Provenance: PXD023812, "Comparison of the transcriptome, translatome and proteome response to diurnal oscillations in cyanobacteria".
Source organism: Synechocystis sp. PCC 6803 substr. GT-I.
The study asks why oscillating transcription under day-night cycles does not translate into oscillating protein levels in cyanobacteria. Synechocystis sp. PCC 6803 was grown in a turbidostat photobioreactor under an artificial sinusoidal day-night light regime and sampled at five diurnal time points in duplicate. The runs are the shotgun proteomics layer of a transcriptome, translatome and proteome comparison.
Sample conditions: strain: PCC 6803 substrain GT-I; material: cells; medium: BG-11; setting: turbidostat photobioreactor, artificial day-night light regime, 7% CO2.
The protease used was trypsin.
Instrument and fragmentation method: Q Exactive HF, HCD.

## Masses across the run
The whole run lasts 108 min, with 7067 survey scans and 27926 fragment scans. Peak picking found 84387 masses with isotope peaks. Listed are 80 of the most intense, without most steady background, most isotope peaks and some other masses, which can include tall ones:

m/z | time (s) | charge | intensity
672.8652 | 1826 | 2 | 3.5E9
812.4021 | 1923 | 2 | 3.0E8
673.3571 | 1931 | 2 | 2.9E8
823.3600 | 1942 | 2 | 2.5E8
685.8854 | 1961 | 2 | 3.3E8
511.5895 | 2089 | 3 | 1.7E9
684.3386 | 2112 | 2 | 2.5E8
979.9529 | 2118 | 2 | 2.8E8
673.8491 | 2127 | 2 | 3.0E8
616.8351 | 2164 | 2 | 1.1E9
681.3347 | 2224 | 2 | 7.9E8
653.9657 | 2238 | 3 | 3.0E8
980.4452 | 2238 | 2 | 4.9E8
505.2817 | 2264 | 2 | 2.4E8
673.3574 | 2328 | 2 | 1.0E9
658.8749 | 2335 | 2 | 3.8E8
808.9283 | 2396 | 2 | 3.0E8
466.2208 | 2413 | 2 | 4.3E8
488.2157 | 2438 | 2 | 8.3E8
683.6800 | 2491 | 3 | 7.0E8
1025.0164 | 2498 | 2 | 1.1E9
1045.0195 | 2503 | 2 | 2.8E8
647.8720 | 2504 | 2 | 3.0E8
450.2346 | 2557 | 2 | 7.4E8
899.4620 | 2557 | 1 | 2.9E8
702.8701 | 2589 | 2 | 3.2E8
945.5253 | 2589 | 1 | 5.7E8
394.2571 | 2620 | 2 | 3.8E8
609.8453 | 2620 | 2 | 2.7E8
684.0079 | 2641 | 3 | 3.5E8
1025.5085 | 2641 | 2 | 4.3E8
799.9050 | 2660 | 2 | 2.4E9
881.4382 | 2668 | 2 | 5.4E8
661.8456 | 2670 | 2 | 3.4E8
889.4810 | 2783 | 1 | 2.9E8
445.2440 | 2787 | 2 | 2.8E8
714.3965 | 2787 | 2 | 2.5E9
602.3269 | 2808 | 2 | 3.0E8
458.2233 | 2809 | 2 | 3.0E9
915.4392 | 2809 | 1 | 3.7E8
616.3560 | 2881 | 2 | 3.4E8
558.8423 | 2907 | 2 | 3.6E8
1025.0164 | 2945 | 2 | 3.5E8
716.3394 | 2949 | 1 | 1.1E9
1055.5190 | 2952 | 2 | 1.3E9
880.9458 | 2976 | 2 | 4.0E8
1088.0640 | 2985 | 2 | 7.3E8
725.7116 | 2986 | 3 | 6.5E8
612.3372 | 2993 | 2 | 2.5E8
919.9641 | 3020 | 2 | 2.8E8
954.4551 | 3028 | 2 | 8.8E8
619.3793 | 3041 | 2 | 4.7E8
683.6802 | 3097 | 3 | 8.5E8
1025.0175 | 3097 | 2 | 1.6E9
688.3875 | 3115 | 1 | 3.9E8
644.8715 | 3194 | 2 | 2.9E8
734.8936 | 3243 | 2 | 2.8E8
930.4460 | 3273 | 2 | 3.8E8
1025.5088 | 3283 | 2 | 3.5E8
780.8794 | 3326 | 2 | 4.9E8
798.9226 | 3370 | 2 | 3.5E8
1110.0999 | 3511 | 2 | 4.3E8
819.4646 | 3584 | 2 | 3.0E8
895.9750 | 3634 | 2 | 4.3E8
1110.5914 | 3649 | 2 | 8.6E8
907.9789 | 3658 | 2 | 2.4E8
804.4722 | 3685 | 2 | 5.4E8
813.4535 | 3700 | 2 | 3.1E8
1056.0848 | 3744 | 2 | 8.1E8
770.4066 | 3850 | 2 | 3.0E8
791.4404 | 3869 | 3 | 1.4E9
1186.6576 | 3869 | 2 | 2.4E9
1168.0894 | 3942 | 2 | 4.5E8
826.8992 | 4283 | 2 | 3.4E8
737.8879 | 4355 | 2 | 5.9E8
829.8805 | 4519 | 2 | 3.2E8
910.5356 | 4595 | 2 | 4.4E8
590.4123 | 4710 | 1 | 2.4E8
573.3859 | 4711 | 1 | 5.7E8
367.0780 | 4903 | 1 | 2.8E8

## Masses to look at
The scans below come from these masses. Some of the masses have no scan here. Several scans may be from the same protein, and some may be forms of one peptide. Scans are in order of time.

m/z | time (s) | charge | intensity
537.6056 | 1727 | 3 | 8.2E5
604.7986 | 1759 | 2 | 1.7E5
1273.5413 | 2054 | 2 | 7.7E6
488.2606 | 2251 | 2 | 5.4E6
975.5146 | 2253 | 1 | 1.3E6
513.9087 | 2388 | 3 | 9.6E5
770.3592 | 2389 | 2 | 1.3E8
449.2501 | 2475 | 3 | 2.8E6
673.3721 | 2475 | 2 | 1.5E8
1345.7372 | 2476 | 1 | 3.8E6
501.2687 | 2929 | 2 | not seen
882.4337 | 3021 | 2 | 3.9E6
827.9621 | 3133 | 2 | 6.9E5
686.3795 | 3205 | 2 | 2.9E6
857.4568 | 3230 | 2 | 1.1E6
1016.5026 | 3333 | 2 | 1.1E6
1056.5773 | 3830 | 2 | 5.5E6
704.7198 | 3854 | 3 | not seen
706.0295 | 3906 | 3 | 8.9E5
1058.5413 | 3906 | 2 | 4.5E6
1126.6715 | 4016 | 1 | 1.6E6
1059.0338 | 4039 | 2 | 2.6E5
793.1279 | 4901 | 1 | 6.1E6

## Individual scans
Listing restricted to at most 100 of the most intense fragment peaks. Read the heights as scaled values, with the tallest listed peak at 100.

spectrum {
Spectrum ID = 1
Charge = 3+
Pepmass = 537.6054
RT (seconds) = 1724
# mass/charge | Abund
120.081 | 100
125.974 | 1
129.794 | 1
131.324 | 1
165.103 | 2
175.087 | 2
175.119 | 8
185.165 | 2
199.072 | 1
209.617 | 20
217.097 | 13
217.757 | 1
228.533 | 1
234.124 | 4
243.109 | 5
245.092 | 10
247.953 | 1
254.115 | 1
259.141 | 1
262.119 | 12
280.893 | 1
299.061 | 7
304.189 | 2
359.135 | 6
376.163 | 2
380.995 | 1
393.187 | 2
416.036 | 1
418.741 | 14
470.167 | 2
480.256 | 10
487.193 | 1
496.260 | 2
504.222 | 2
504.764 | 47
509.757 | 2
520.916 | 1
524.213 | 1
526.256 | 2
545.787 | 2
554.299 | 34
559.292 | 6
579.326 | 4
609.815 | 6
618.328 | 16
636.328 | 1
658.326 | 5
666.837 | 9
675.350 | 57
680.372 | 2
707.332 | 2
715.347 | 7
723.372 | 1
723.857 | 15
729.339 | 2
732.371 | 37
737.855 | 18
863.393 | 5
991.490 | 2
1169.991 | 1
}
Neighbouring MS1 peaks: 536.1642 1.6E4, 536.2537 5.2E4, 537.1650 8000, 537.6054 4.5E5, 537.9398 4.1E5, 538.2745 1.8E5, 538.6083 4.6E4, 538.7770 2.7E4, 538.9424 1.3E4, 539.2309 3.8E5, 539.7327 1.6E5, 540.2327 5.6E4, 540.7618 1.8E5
Likeliest peptide: FNNQVGDRTVGFTR
P(correct): 99%
Source protein: Phycobilisome 32.1 kDa linker polypeptide, phycocyanin-associated, rod 1 (cpcC1, P73203)
Assignments: y1+ = 175.119, y4+ = 480.256, y5+ = 579.326, y6+ = 680.372, y7++ = 418.741, y9++ = 504.764, y10++ = 554.299, y11++ = 618.328, y12++ = 675.350, y13++ = 732.371, b2+ = 262.119, b3+ = 376.163, b4+ = 504.222, y2-NH3+ = 259.141, y9-NH3+ = 991.490, y10-NH3++ = 545.787, y11-NH3++ = 609.815, y12-NH3++ = 666.837, y13-H2O++ = 723.372, y13-NH3++ = 723.857, b2-NH3+ = 245.092, b3-NH3+ = 359.135, b4-NH3+ = 487.193, a2+ = 234.124, internal NQ = 243.109, Imm-F = 120.081

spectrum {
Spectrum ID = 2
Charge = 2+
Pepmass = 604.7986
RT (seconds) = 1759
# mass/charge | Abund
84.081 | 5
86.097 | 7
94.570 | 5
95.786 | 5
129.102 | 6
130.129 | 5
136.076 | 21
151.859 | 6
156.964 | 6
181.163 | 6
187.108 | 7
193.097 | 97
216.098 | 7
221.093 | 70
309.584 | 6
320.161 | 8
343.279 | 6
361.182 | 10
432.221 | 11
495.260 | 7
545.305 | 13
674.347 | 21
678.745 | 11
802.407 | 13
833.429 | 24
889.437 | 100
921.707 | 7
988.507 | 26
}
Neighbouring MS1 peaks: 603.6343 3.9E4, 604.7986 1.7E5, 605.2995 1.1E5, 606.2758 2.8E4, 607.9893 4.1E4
Likeliest peptide: GYVSQELAGER
P(correct): 99%
Source protein: Light-dependent protochlorophyllide reductase (por, Q59987)
Assignments: y3+ = 361.182, y4+ = 432.221, y5+ = 545.305, y6+ = 674.347, y7+ = 802.407, y8+ = 889.437, y9+ = 988.507, b2+ = 221.093, b3+ = 320.161, a2+ = 193.097, internal VS = 187.108, internal SQ = 216.098, Imm-L/I = 86.097, Imm-Y = 136.076

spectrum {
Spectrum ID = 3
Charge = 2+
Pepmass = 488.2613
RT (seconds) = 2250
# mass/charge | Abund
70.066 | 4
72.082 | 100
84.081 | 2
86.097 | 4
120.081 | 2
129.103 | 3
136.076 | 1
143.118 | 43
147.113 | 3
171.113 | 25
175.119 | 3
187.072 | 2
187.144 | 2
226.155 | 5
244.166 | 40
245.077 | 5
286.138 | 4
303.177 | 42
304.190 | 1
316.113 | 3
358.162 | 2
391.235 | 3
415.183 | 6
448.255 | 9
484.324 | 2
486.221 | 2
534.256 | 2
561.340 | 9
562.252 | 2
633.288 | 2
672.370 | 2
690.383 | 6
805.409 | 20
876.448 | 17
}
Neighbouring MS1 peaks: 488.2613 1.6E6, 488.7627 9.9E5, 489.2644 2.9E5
Likeliest peptide: VADELGFPK
P(correct): 99%
Source protein: Light-dependent protochlorophyllide reductase (por, Q59987)
Assignments: y1+ = 147.113, y2+ = 244.166, y3+ = 391.235, y4+ = 448.255, y5+ = 561.340, y6+ = 690.383, y7+ = 805.409, y8+ = 876.448, b2+ = 171.113, b3+ = 286.138, b4+ = 415.183, y1-H2O+ = 129.103, y2-H2O+ = 226.155, y6-H2O+ = 672.370, a2+ = 143.118, internal AD = 187.072, internal DE = 245.077, internal ADE = 316.113, internal DEL = 358.162, Imm-P = 70.066, Imm-V = 72.082, Imm-K-NH3 = 84.081, Imm-L/I = 86.097, Imm-F = 120.081

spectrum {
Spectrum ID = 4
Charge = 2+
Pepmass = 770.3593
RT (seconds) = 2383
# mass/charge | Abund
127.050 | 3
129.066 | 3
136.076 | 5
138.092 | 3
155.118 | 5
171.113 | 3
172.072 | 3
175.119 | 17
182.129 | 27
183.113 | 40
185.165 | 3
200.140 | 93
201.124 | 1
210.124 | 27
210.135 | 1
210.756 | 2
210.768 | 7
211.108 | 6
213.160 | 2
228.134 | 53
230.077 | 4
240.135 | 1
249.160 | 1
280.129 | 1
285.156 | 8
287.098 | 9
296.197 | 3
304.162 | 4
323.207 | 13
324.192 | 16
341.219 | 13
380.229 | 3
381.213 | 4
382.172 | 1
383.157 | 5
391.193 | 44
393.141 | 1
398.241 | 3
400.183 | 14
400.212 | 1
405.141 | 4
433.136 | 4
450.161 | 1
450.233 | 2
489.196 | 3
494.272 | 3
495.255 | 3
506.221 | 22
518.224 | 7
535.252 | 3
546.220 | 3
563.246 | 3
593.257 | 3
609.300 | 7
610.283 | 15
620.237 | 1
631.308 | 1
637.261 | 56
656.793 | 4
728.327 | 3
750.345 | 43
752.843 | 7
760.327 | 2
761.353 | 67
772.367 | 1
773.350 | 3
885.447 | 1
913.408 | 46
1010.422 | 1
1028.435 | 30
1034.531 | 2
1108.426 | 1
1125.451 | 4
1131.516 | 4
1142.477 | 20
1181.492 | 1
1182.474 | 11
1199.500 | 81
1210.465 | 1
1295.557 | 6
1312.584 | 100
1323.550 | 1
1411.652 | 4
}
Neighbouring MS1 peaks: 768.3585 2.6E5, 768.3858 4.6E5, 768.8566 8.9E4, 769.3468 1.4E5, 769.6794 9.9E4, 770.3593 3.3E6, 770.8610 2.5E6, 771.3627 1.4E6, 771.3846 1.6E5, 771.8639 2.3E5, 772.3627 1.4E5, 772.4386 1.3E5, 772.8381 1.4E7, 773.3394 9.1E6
Likeliest peptide: QVLGNDYIMDSER
P(correct): 99%
Source protein: Phycobilisome 32.1 kDa linker polypeptide, phycocyanin-associated, rod 1 (cpcC1, P73203)
Assignments: y1+ = 175.119, y2+ = 304.162, y3+ = 391.193, y4+ = 506.221, y5+ = 637.261, y6+ = 750.345, y7+ = 913.408, y8+ = 1028.435, y9+ = 1142.477, y10+ = 1199.500, y11+ = 1312.584, y11++ = 656.793, y12+ = 1411.652, b2+ = 228.134, b3+ = 341.219, b4+ = 398.241, y4-NH3+ = 489.196, y5-NH3+ = 620.237, y8-H2O+ = 1010.422, y9-NH3+ = 1125.451, y10-H2O+ = 1181.492, y10-NH3+ = 1182.474, y11-NH3+ = 1295.557, b2-H2O+ = 210.124, b2-NH3+ = 211.108, b3-H2O+ = 323.207, b3-NH3+ = 324.192, b4-H2O+ = 380.229, b4-NH3+ = 381.213, b5-H2O+ = 494.272, b5-NH3+ = 495.255, b6-H2O+ = 609.300, b6-NH3+ = 610.283, b7-H2O+ = 772.367, b7-NH3+ = 773.350, b8-H2O+ = 885.447, b10-H2O+ = 1131.516, a2+ = 200.140, p-H2O++ = 761.353, internal LG = 171.113, internal GN = 172.072, internal VL-CO = 185.165, internal VL = 213.160, internal ND = 230.077, internal LGN = 285.156, internal GND = 287.098, internal NDY = 393.141, internal LGND = 400.183, internal GNDY = 450.161, Imm-Y = 136.076

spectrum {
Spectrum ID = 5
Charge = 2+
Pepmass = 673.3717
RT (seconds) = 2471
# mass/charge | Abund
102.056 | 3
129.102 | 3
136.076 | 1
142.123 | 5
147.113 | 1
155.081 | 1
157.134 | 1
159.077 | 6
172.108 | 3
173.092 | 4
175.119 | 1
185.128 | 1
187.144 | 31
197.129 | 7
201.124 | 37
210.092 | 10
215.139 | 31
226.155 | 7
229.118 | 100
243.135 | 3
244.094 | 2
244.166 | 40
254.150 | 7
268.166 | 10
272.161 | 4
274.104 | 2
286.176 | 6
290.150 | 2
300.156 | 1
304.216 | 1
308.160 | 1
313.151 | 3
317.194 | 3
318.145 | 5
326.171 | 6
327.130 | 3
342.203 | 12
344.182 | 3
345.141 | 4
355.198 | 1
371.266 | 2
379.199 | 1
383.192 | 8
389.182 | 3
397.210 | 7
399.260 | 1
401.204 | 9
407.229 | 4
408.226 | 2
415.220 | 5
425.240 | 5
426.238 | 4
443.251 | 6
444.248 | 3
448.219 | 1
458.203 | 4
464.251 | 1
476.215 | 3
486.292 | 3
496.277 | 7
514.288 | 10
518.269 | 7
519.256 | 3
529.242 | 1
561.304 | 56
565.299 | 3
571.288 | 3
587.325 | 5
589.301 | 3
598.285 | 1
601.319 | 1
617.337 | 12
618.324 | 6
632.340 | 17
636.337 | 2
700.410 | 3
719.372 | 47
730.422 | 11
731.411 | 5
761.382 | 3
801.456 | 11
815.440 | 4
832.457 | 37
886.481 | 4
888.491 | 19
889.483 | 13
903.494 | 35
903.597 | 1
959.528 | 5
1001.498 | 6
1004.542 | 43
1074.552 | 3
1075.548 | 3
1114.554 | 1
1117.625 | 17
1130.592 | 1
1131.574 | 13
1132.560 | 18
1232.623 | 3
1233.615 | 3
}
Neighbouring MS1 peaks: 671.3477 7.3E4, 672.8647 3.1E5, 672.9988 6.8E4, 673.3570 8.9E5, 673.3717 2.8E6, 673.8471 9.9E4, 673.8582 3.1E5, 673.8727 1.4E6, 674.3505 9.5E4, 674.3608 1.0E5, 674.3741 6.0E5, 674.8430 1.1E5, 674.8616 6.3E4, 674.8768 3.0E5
Likeliest peptide: VEITAISAPGYPK
P(correct): 99%
Source protein: Phycobilisome 32.1 kDa linker polypeptide, phycocyanin-associated, rod 1 (cpcC1, P73203)
Assignments: y1+ = 147.113, y2+ = 244.166, y3+ = 407.229, y4+ = 464.251, y5+ = 561.304, y6+ = 632.340, y7+ = 719.372, y8+ = 832.457, y9+ = 903.494, y10+ = 1004.542, y11+ = 1117.625, b2+ = 229.118, b3+ = 342.203, b4+ = 443.251, b5+ = 514.288, y1-H2O+ = 129.102, y2-H2O+ = 226.155, y6-NH3++ = 308.160, b4-H2O+ = 425.240, b5-H2O+ = 496.277, a2+ = 201.124, a5+ = 486.292, internal PG = 155.081, internal AI-CO = 157.134, internal SA = 159.077, internal TA = 173.092, internal AI = 185.128, internal IT-CO = 187.144, internal IT-H2O = 197.129, internal IT = 215.139, internal EI = 243.135, internal AIS-H2O = 254.150, internal ITA-H2O = 268.166, internal AIS = 272.161, internal ITA = 286.176, internal SAPG = 313.151, internal PGY = 318.145, internal EIT-H2O = 326.171, internal EIT = 344.182, internal APGY = 389.182, internal ITAI = 399.260, internal EITA = 415.220, Imm-E = 102.056, Imm-Y = 136.076

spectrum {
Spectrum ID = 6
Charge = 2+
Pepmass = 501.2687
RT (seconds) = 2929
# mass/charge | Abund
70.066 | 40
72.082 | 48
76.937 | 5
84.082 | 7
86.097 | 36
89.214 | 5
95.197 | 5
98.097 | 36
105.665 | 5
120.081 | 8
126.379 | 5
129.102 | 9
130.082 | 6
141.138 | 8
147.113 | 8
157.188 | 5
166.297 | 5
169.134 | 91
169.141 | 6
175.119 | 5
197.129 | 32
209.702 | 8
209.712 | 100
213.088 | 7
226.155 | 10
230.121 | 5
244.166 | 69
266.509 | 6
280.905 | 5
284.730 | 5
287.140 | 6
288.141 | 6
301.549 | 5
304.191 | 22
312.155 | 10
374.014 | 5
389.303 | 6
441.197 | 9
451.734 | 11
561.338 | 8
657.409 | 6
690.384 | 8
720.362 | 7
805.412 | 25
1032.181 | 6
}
Compared with scan 3, this peptide measures about 26.01 Da heavier. Shared peaks include scan 3's y1+, y2+, y5+, y6+ and y7+. Moved by the same mass: scan 3's b2+ to 197.129, b3+ to 312.155, b4+ to 441.197.
Likeliest peptide: [+26.0157]-VADELGFPK
P(correct): 85%
Source protein: Light-dependent protochlorophyllide reductase (por, Q59987)
Assignments: y1+ = 147.113, y2+ = 244.166, y5+ = 561.338, y6+ = 690.384, y7+ = 805.412, b2+ = 197.129, b3+ = 312.155, b4+ = 441.197, y1-H2O+ = 129.102, y2-H2O+ = 226.155, a1+ = 98.097, a2+ = 169.134, Imm-P = 70.066, Imm-V = 72.082, Imm-K-NH3 = 84.082, Imm-L/I = 86.097, Imm-F = 120.081

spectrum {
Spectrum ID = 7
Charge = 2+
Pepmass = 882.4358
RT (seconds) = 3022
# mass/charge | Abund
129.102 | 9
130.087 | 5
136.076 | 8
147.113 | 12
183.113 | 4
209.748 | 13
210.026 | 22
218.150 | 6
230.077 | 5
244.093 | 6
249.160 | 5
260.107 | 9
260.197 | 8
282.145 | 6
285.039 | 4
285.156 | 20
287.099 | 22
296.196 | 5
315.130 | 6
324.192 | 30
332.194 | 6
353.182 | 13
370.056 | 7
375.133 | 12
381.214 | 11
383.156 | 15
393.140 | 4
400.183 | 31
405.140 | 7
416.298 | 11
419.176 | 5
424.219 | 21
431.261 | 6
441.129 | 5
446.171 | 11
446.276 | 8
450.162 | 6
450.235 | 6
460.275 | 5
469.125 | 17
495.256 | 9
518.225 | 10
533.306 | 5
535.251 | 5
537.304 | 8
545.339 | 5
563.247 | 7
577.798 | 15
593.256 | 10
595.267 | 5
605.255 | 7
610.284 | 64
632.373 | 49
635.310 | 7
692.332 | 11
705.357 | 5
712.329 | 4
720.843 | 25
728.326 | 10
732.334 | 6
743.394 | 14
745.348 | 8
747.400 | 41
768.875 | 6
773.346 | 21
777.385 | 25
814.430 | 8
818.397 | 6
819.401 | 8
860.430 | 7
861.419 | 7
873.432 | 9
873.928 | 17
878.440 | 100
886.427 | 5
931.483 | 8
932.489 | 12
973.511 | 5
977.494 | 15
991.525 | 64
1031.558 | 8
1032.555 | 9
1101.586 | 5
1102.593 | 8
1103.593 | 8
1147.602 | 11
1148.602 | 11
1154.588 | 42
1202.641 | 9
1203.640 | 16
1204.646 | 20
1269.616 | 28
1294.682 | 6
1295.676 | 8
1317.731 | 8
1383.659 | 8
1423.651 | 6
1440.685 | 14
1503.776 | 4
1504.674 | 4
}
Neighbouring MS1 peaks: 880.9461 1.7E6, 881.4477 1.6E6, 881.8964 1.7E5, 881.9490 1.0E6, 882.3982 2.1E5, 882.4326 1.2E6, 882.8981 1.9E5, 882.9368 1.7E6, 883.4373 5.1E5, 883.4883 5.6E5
Likeliest peptide: [-17.0265]-QVLGNDYIMDSERLK
P(correct): 99%
Source protein: Phycobilisome 32.1 kDa linker polypeptide, phycocyanin-associated, rod 1 (cpcC1, P73203)
Assignments: y1+ = 147.113, y2+ = 260.197, y3+ = 416.298, y4+ = 545.339, y5+ = 632.373, y6+ = 747.400, y7+ = 878.440, y8+ = 991.525, y9+ = 1154.588, y9++ = 577.798, y10+ = 1269.616, y10++ = 635.310, y11+ = 1383.659, y11++ = 692.332, y12+ = 1440.685, y12++ = 720.843, y13++ = 777.385, b3+ = 324.192, b4+ = 381.214, b5+ = 495.256, b6+ = 610.284, b7+ = 773.346, b8+ = 886.427, b13+ = 1504.674, y1-H2O+ = 129.102, y1-NH3+ = 130.087, y7-H2O+ = 860.430, y7-NH3+ = 861.419, y8-H2O+ = 973.511, y12-NH3+ = 1423.651, y12-NH3++ = 712.329, y13-NH3++ = 768.875, b6-NH3+ = 593.256, a2+ = 183.113, a3+ = 296.196, a7+ = 745.348, p-H2O++ = 873.432, p-NH3++ = 873.928, internal ND = 230.077, internal LGN = 285.156, internal GND = 287.099, internal NDY = 393.140, internal LGND = 400.183, internal GNDY = 450.162, Imm-Y = 136.076
Probably co-isolated: MQDAITAVINSADVQGK [z=2] - b2+ = 260.107, y3+ = 332.194, b3+ = 375.133, y4+ = 431.261, b4+ = 446.171, y8+ = 818.397, y9+ = 931.483, y11+ = 1101.586, y12+ = 1202.641

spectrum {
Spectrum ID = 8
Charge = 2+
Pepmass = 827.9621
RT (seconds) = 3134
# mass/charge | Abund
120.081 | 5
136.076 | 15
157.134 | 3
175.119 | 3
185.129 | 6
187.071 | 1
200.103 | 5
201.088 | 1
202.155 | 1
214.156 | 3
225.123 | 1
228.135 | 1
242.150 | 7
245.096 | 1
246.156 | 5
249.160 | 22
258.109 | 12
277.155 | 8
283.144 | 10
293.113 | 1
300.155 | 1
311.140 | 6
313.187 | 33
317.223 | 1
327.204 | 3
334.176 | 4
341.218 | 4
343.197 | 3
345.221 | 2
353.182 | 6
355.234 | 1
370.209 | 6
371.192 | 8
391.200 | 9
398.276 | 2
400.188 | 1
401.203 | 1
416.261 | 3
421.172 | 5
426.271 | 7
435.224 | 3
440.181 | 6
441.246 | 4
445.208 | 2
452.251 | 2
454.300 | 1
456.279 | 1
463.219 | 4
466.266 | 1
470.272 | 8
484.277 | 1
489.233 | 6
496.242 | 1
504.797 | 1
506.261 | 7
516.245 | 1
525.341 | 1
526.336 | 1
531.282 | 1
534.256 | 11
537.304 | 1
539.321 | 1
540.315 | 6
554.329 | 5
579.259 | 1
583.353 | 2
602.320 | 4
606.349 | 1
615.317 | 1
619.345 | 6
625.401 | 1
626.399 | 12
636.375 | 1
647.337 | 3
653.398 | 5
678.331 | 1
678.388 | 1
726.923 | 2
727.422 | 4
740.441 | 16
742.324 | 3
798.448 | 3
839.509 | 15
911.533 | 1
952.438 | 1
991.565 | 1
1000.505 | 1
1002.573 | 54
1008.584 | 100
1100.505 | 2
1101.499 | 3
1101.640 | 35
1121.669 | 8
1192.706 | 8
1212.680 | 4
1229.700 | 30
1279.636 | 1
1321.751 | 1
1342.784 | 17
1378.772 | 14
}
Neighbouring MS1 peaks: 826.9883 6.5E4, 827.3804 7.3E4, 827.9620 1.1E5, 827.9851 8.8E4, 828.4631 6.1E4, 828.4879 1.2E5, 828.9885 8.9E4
Likeliest peptide: YIGEAIPLTNIPTPR
P(correct): 99%
Source protein: Uncharacterized methyltransferase slr0309 (slr0309, Q55914)
Assignments: y1+ = 175.119, y4+ = 470.272, y5+ = 583.353, y7+ = 798.448, y8+ = 911.533, y9+ = 1008.584, y9++ = 504.797, y10+ = 1121.669, y11+ = 1192.706, y12+ = 1321.751, y13+ = 1378.772, b2+ = 277.155, b3+ = 334.176, b4+ = 463.219, b5+ = 534.256, b6+ = 647.337, y9-NH3+ = 991.565, b4-H2O+ = 445.208, b5-H2O+ = 516.245, a2+ = 249.160, a4+ = 435.224, a5+ = 506.261, a6+ = 619.345, internal GEA = 258.109, internal IGE = 300.155, internal IGEA = 371.192, internal PLTNI = 539.321, internal PLTNIP = 636.375, Imm-Y = 136.076
Probably co-isolated: IAQLQVYVNPIAVAR [z=2] - b2+ = 185.129, y2+ = 246.156, b3+ = 313.187, y4+ = 416.261, b4+ = 426.271, b5+ = 554.329, y6+ = 626.399, b6+ = 653.398, y7+ = 740.441, y8+ = 839.509, y9+ = 1002.573, y10+ = 1101.640, y11+ = 1229.700, y12+ = 1342.784

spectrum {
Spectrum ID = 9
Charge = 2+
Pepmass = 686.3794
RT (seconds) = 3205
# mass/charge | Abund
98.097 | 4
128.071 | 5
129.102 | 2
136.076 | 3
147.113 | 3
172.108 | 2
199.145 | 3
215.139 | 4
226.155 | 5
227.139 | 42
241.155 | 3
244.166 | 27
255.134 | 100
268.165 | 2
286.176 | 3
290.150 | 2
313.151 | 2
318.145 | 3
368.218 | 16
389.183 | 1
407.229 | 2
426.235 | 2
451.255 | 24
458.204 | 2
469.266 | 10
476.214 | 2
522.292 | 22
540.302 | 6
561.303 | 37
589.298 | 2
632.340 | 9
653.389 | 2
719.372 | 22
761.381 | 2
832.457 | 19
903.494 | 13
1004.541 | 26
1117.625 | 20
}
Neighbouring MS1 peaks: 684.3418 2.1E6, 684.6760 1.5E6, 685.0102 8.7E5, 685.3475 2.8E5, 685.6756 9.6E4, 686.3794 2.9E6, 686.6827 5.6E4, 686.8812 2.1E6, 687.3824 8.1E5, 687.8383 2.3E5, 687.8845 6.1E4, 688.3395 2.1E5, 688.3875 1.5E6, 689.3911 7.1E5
Against scan 5, this peptide measures about 26.02 Da heavier. The peaks in common include that scan's y3+, y5+, y6+, y7+, y8+, y9+, y10+ and y11+. Shifted by that mass: that scan's b2+ to 255.134, b3+ to 368.218, b4+ to 469.266, b5+ to 540.302.
Likeliest peptide: [+26.0157]-VEITAISAPGYPK
P(correct): 85%
Source protein: Phycobilisome 32.1 kDa linker polypeptide, phycocyanin-associated, rod 1 (cpcC1, P73203)
Assignments: y1+ = 147.113, y2+ = 244.166, y3+ = 407.229, y5+ = 561.303, y6+ = 632.340, y7+ = 719.372, y8+ = 832.457, y9+ = 903.494, y10+ = 1004.541, y11+ = 1117.625, b2+ = 255.134, b3+ = 368.218, b4+ = 469.266, b5+ = 540.302, b6+ = 653.389, y1-H2O+ = 129.102, y2-H2O+ = 226.155, b4-H2O+ = 451.255, b5-H2O+ = 522.292, a1+ = 98.097, a2+ = 227.139, internal IT = 215.139, internal ITA-H2O = 268.165, internal ITA = 286.176, internal SAPG = 313.151, internal PGY = 318.145, internal APGY = 389.183, Imm-Y = 136.076

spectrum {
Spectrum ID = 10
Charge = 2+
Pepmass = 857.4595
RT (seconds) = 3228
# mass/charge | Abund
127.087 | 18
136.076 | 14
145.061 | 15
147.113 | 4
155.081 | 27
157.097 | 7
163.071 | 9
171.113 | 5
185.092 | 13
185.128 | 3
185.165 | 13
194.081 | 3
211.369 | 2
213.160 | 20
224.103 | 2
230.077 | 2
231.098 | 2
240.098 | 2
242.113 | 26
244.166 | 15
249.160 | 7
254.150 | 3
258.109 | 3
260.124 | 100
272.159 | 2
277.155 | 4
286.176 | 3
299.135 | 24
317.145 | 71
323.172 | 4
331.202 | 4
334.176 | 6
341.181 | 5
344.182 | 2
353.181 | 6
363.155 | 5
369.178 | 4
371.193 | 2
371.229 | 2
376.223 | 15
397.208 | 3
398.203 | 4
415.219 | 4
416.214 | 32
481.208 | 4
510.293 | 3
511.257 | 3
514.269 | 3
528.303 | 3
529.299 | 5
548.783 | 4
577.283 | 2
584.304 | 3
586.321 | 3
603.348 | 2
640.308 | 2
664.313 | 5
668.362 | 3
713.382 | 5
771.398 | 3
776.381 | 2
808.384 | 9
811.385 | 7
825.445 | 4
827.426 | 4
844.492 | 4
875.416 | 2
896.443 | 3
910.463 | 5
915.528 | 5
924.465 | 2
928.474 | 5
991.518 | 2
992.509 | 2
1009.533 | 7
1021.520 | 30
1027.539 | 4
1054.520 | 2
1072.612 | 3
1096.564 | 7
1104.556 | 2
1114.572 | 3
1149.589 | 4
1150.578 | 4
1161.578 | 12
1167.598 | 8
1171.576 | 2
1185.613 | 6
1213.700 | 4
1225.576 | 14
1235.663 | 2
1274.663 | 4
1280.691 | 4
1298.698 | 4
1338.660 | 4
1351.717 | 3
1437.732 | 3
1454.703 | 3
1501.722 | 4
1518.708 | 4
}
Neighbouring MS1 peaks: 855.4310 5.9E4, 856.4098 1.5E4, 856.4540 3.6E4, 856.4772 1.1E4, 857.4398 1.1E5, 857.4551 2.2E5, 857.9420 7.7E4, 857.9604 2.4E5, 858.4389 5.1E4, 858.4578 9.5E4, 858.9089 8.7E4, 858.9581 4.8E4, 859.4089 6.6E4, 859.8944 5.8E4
Likeliest peptide: LATELGQNTVSAIVGPSG
P(correct): 90%
Source protein: Phycobilisome 32.1 kDa linker polypeptide, phycocyanin-associated, rod 1 (cpcC1, P73203)
Assignments: y2+ = 163.071, y3+ = 260.124, y4+ = 317.145, y5+ = 416.214, y6+ = 529.299, b2+ = 185.128, b3+ = 286.176, b4+ = 415.219, b5+ = 528.303, b7+ = 713.382, b8+ = 827.426, b9+ = 928.474, b10+ = 1027.539, b11+ = 1114.572, b12+ = 1185.613, b13+ = 1298.698, y2-H2O+ = 145.061, y3-H2O+ = 242.113, y4-H2O+ = 299.135, y5-H2O+ = 398.203, b4-H2O+ = 397.208, b5-H2O+ = 510.293, b9-H2O+ = 910.463, b10-H2O+ = 1009.533, b11-H2O+ = 1096.564, b12-H2O+ = 1167.598, b13-H2O+ = 1280.691, internal GP-CO = 127.087, internal GP = 155.081, internal VG = 157.097, internal LG = 171.113, internal PS = 185.092, internal IV-CO = 185.165, internal IV = 213.160, internal TE = 231.098, internal VGP = 254.150, internal SAI = 272.159, internal VGPS = 341.181, internal TEL = 344.182, internal VSAI = 371.229

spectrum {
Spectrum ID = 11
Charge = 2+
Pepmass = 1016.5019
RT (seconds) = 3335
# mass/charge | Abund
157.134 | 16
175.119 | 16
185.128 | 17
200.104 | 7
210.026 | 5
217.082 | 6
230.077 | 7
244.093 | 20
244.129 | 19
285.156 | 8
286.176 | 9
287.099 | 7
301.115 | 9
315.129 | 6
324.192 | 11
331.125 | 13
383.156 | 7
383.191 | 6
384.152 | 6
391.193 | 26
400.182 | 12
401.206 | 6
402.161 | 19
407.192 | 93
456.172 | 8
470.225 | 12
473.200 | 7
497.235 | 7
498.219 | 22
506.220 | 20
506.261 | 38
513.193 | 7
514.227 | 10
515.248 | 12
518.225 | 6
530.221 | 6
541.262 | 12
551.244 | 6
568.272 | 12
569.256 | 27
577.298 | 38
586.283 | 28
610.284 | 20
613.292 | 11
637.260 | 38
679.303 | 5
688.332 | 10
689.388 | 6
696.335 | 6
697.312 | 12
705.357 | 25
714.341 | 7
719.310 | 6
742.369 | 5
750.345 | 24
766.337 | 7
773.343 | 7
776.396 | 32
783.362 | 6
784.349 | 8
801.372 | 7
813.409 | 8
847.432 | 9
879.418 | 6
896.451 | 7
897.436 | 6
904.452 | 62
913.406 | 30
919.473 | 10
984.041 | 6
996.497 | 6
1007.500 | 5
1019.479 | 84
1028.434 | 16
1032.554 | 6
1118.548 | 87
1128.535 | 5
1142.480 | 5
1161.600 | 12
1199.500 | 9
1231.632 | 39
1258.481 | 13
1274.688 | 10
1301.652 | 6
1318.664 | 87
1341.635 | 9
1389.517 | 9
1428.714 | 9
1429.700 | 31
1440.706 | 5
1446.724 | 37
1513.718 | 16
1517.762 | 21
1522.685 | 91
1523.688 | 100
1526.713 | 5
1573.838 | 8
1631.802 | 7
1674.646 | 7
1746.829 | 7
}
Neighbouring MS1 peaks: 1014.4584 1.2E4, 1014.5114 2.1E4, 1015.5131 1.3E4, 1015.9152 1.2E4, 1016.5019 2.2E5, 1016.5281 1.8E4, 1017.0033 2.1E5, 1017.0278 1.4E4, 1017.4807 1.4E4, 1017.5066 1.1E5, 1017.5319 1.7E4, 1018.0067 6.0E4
Likeliest peptide: AVYRQVLGNDYIMDSER as its M+3 isotope
P(correct): 99%
Source protein: Phycobilisome 32.1 kDa linker polypeptide, phycocyanin-associated, rod 1 (cpcC1, P73203)
Assignments: y1+ = 175.119, y3+ = 391.193, y4+ = 506.220, y5+ = 637.260, y6+ = 750.345, y7+ = 913.406, y8+ = 1028.434, y9+ = 1142.480, y10+ = 1199.500, y13-NH3+ = 1522.685, y13-NH3+ 13C = 1523.688

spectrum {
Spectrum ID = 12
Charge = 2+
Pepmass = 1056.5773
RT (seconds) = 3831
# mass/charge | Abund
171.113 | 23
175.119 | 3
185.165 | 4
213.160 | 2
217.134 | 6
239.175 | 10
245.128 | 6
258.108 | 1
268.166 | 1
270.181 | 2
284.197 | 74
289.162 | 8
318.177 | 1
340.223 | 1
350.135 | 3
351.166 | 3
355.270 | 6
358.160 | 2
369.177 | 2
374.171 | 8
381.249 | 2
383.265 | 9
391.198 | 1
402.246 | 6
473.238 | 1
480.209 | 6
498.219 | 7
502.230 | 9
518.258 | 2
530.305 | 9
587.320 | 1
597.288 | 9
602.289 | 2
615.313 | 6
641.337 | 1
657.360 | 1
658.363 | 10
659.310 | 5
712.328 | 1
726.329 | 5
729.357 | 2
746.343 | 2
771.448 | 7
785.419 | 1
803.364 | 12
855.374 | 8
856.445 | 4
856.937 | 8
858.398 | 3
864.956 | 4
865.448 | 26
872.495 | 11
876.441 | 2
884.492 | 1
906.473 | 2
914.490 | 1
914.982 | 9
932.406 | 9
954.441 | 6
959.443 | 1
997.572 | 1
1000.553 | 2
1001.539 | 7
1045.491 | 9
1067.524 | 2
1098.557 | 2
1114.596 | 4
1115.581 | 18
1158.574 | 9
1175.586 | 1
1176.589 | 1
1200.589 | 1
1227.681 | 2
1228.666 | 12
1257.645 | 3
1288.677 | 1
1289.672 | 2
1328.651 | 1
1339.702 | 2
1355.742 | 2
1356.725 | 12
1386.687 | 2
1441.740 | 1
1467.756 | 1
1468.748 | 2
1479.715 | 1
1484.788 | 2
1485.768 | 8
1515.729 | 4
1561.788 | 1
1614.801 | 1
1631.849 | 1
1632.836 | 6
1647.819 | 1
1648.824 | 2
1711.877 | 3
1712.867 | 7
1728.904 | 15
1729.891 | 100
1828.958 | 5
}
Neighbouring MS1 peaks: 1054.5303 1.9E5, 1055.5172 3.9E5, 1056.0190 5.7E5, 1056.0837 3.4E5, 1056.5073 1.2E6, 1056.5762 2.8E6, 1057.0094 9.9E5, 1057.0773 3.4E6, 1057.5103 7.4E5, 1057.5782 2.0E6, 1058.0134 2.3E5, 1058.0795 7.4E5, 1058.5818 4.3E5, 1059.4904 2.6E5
Likeliest peptide: AVIVPFEQLNQ[+0.9840]TLQQINR
P(correct): 55%
Competing matches: AVIVPFEQLN[+0.9840]QTLQQINR, probability 45%
These differ only in where the modification sits.
Source protein: Phycobilisome 32.1 kDa linker polypeptide, phycocyanin-associated, rod 1 (cpcC1, P73203)
Assignments (best match): y1+ = 175.119, y2+ = 289.162, y3+ = 402.246, y4+ = 530.305, y5+ = 658.363, y6+ = 771.448, y7+ = 872.495, y8+ = 1001.539, y9+ = 1115.581, y10+ = 1228.666, y11+ = 1356.725, y12+ = 1485.768, y13+ = 1632.836, y14+ = 1729.891, y14++ = 865.448, y15+ = 1828.958, y15++ = 914.982, b2+ = 171.113, b3+ = 284.197, b4+ = 383.265, b8+ = 884.492, b9+ = 997.572, y5-NH3+ = 641.337, y9-NH3+ = 1098.557, y11-NH3+ = 1339.702, y12-H2O+ = 1467.756, y12-NH3+ = 1468.748, y14-H2O+ = 1711.877, y14-NH3+ = 1712.867, y14-H2O++ = 856.445, y14-NH3++ = 856.937, y15-NH3++ = 906.473, a4+ = 355.270, internal VI-CO = 185.165, internal VI = 213.160, internal PF-CO = 217.134, internal PF = 245.128, internal EQ = 258.108, internal PFE = 374.171, internal VPFE = 473.238, internal PFEQ = 502.230, internal FEQL = 518.258, internal PFEQL = 615.313, internal PFEQLN = 729.357

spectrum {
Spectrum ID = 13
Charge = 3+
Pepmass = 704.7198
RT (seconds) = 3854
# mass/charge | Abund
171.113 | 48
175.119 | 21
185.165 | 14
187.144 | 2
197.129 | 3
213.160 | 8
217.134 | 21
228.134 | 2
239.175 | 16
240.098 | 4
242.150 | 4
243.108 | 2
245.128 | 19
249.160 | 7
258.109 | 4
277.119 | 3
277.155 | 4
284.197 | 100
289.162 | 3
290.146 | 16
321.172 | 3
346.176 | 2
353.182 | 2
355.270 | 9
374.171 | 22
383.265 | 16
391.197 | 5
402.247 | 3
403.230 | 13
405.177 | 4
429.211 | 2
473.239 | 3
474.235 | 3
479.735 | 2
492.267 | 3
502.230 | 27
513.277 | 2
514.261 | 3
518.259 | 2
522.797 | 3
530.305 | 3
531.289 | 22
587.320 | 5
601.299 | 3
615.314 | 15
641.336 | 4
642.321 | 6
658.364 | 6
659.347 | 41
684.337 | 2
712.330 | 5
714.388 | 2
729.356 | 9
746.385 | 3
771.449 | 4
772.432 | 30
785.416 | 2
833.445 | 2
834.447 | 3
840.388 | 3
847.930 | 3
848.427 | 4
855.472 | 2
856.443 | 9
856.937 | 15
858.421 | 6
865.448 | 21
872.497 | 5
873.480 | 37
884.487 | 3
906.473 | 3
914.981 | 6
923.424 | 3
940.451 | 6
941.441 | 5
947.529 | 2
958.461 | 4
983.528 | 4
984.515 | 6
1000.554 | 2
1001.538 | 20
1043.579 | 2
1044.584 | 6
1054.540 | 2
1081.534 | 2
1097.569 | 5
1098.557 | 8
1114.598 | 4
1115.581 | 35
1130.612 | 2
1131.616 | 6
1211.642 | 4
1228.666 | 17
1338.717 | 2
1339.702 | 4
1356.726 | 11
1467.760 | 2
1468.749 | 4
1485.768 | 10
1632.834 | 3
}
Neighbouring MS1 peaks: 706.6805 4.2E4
Likeliest peptide: AVIVPFEQLNQTLQQIN[+0.9840]R
P(correct): 95%
Source protein: Phycobilisome 32.1 kDa linker polypeptide, phycocyanin-associated, rod 1 (cpcC1, P73203)
Assignments: y1+ = 175.119, y2+ = 290.146, y3+ = 403.230, y4+ = 531.289, y5+ = 659.347, y6+ = 772.432, y7+ = 873.480, y8+ = 1001.538, y9+ = 1115.581, y10+ = 1228.666, y11+ = 1356.726, y12+ = 1485.768, y13+ = 1632.834, y14++ = 865.448, y15++ = 914.981, b2+ = 171.113, b3+ = 284.197, b4+ = 383.265, b8+ = 884.487, y4-H2O+ = 513.277, y4-NH3+ = 514.261, y5-NH3+ = 642.321, y7-H2O+ = 855.472, y8-H2O+ = 983.528, y8-NH3+ = 984.515, y8-H2O++ = 492.267, y9-H2O+ = 1097.569, y9-NH3+ = 1098.557, y10-NH3+ = 1211.642, y11-H2O+ = 1338.717, y11-NH3+ = 1339.702, y12-H2O+ = 1467.760, y12-NH3+ = 1468.749, y14-NH3++ = 856.937, y15-NH3++ = 906.473, a4+ = 355.270, internal VI-CO = 185.165, internal VP = 197.129, internal VI = 213.160, internal PF-CO = 217.134, internal LN = 228.134, internal EQ-H2O = 240.098, internal QL = 242.150, internal NQ = 243.108, internal PF = 245.128, internal EQ = 258.109, internal FE = 277.119, internal PFE = 374.171, internal FEQ = 405.177, internal VPFE = 473.239, internal PFEQ = 502.230, internal FEQL = 518.259, internal PFEQL = 615.314, internal PFEQLN = 729.356

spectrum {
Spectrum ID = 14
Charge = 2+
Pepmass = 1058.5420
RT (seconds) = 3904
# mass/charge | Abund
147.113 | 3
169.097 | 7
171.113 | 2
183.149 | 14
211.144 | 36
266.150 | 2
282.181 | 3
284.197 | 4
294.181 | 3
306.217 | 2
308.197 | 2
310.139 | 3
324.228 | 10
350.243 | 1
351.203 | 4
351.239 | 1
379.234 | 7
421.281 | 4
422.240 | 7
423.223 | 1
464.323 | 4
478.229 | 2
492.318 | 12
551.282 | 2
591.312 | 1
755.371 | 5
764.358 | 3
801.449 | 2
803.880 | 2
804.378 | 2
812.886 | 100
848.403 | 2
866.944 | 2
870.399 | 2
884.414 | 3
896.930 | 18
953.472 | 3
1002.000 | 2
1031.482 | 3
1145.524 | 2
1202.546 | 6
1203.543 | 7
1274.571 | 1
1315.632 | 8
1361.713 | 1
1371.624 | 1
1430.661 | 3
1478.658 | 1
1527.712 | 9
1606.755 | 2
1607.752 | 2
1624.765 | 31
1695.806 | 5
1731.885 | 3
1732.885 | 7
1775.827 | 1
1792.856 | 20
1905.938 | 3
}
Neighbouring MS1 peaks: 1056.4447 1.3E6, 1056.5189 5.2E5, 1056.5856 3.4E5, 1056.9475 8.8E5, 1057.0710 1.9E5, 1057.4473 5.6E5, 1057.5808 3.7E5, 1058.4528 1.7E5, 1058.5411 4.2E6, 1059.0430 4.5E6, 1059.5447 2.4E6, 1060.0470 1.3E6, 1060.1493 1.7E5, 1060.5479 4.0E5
Likeliest peptide: IPIPAPPDLGNFEGFEAGFK
P(correct): 99%
Source protein: Light-dependent protochlorophyllide reductase (por, Q59987)
Assignments: y1+ = 147.113, y2+ = 294.181, y3+ = 351.203, y4+ = 422.240, y5+ = 551.282, y7+ = 755.371, y8+ = 884.414, y9+ = 1031.482, y10+ = 1145.524, y11+ = 1202.546, y12+ = 1315.632, y13+ = 1430.661, y14+ = 1527.712, y14++ = 764.358, y15+ = 1624.765, y15++ = 812.886, y16+ = 1695.806, y16++ = 848.403, y17+ = 1792.856, y17++ = 896.930, y18+ = 1905.938, y18++ = 953.472, y19++ = 1002.000, b2+ = 211.144, b3+ = 324.228, b4+ = 421.281, b5+ = 492.318, b8+ = 801.449, b13+ = 1361.713, y15-H2O+ = 1606.755, y15-H2O++ = 803.880, y15-NH3++ = 804.378, y17-NH3+ = 1775.827, b3-H2O+ = 306.217, a2+ = 183.149, a5+ = 464.323, internal PA = 169.097, internal LG = 171.113, internal PAP = 266.150, internal IPA = 282.181, internal PIP = 308.197, internal PPD = 310.139, internal PIPA = 379.234, internal PPDL = 423.223, internal PAPPD = 478.229, internal PAPPDL = 591.312, y11+ 13C = 1203.543, y15-H2O+ 13C = 1607.752

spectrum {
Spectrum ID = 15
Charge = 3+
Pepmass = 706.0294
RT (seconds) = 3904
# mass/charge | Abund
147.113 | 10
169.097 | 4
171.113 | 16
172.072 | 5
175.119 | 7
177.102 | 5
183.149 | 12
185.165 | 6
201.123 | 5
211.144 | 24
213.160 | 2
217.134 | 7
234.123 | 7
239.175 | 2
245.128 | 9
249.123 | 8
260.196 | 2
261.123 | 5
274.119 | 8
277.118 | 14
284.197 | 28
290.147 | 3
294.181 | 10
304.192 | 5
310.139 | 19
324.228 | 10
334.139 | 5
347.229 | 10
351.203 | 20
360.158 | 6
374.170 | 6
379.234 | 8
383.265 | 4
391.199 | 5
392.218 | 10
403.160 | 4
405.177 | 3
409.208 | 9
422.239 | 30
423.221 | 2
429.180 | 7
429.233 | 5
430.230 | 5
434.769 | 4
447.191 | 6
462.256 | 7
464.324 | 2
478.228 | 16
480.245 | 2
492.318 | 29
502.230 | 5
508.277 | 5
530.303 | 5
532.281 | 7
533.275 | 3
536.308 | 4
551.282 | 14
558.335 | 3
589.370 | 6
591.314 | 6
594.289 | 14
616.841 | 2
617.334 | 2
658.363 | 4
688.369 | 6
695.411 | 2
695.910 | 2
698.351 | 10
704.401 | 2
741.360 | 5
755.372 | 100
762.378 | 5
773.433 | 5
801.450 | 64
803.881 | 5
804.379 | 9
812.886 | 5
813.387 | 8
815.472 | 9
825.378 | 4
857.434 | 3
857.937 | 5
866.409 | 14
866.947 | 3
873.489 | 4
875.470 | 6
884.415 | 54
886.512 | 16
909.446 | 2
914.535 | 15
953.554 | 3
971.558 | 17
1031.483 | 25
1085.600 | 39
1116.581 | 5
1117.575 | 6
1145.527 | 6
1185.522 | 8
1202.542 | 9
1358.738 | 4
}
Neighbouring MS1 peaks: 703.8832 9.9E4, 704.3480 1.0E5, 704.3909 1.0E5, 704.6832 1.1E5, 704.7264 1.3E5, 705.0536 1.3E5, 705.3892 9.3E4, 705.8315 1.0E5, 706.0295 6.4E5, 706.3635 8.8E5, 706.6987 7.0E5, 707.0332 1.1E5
Same neutral mass as scan 14, at another charge and at about the same time. Recurring here: scan 14's y4+, y5+, y7+, y8+, y9+, y10+, y11+ and y15++.
Likeliest peptide: IPIPAPPDLGNFEGFEAGFK
P(correct): 99%
Source protein: Light-dependent protochlorophyllide reductase (por, Q59987)
Assignments: y1+ = 147.113, y2+ = 294.181, y3+ = 351.203, y4+ = 422.239, y5+ = 551.282, y6+ = 698.351, y7+ = 755.372, y8+ = 884.415, y9+ = 1031.483, y10+ = 1145.527, y11+ = 1202.542, y15++ = 812.886, b2+ = 211.144, b3+ = 324.228, b5+ = 492.318, b6+ = 589.370, b8+ = 801.450, b9+ = 914.535, b10+ = 971.558, b11+ = 1085.600, y5-H2O+ = 533.275, y8-H2O+ = 866.409, y11-NH3+ = 1185.522, y15-H2O++ = 803.881, y15-NH3++ = 804.379, b10-H2O+ = 953.554, a2+ = 183.149, a5+ = 464.324, internal PA = 169.097, internal LG = 171.113, internal GN = 172.072, internal FE-CO = 249.123, internal FE = 277.118, internal PPD = 310.139, internal FEG = 334.139, internal PIPA = 379.234, internal GFEA = 405.177, internal PPDL = 423.221, internal PAPPD = 478.228, internal PPDLG = 480.245, internal PAPPDL = 591.314, internal PPDLGN = 594.289, y15++ 13C = 813.387

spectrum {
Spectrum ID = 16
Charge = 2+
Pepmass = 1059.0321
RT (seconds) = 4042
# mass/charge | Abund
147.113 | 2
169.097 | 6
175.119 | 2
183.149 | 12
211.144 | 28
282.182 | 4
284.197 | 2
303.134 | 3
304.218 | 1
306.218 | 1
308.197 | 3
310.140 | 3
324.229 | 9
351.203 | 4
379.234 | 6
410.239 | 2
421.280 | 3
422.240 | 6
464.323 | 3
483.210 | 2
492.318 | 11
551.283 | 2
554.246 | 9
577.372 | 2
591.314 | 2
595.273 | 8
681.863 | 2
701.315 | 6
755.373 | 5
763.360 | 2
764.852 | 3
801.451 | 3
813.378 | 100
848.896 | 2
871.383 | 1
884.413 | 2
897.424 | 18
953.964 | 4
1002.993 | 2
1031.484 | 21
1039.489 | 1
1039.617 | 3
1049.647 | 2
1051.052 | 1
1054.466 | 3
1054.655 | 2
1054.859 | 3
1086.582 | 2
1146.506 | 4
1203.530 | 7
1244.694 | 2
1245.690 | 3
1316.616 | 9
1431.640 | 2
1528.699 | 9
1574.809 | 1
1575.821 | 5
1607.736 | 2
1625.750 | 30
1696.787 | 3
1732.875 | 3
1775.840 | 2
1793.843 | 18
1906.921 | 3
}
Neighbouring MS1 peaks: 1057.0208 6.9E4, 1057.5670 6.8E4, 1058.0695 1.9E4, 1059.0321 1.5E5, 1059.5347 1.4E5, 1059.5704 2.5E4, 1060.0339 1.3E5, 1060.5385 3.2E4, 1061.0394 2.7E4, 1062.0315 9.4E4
Relative to scan 14, the neutral mass is about 0.98 Da heavier. Shared peaks include that scan's b8+, y1+, y3+, y4+, y5+, y7+, y8+ and y9+. Moved by the same mass: that scan's y10+ to 1146.506, y11+ to 1203.530, y12+ to 1316.616, y13+ to 1431.640, y14+ to 1528.699.
Likeliest peptide: IPIPAPPDLGN[+0.9840]FEGFEAGFK
P(correct): 99%
Source protein: Light-dependent protochlorophyllide reductase (por, Q59987)
Assignments: y1+ = 147.113, y3+ = 351.203, y4+ = 422.240, y5+ = 551.283, y7+ = 755.373, y8+ = 884.413, y9+ = 1031.484, y10+ = 1146.506, y11+ = 1203.530, y12+ = 1316.616, y13+ = 1431.640, y14+ = 1528.699, y14++ = 764.852, y15+ = 1625.750, y15++ = 813.378, y16+ = 1696.787, y16++ = 848.896, y17+ = 1793.843, y17++ = 897.424, y18+ = 1906.921, y18++ = 953.964, b2+ = 211.144, b3+ = 324.229, b4+ = 421.280, b5+ = 492.318, b8+ = 801.451, b11+ = 1086.582, y15-H2O+ = 1607.736, y17-H2O+ = 1775.840, b3-H2O+ = 306.218, a2+ = 183.149, a5+ = 464.323, internal PA = 169.097, internal IPA = 282.182, internal PIP = 308.197, internal PPD = 310.140, internal PIPA = 379.234, internal PAPPDL = 591.314, internal PPDLGN[+0.9840] = 595.273

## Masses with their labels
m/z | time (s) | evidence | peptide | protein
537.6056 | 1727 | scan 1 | FNNQVGDRTVGFTR | cpcC1
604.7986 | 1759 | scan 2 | GYVSQELAGER | por
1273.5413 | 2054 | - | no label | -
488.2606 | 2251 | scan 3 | VADELGFPK | por
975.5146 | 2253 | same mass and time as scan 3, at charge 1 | VADELGFPK | por
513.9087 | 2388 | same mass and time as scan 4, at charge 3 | QVLGNDYIMDSER | cpcC1
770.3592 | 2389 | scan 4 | QVLGNDYIMDSER | cpcC1
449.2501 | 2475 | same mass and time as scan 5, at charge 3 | VEITAISAPGYPK | cpcC1
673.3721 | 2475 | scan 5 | VEITAISAPGYPK | cpcC1
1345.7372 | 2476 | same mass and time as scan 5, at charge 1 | VEITAISAPGYPK | cpcC1
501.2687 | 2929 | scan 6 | [+26.0157]-VADELGFPK | por
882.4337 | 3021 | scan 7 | [-17.0265]-QVLGNDYIMDSERLK | cpcC1
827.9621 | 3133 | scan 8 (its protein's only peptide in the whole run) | YIGEAIPLTNIPTPR | slr0309 (rests on one peptide)
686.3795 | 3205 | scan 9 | [+26.0157]-VEITAISAPGYPK | cpcC1
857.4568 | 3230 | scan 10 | LATELGQNTVSAIVGPSG | cpcC1
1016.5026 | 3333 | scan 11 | AVYRQVLGNDYIMDSER as its M+3 isotope | cpcC1
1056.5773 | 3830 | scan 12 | AVIVPFEQLNQ[+0.9840]TLQQINR (site uncertain) | cpcC1
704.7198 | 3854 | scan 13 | AVIVPFEQLNQTLQQIN[+0.9840]R | cpcC1
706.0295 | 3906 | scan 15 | IPIPAPPDLGNFEGFEAGFK | por
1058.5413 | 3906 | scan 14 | IPIPAPPDLGNFEGFEAGFK | por
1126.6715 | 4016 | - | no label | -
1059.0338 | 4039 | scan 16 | IPIPAPPDLGN[+0.9840]FEGFEAGFK | por
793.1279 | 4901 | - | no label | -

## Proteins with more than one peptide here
- Scans 1, 4, 5, 7, 9, 10, 11, 12 and 13: 7 peptides of Phycobilisome 32.1 kDa linker polypeptide, phycocyanin-associated, rod 1 (cpcC1, P73203). These scans cover residues 38-56, 153-166, 189-206, 241-253 and 260-277 of its 291 residues.
- Scans 2, 3, 6, 14, 15 and 16: 3 peptides of Light-dependent protochlorophyllide reductase (por, Q59987). These scans cover residues 46-54, 157-176 and 254-264 of its 322 residues.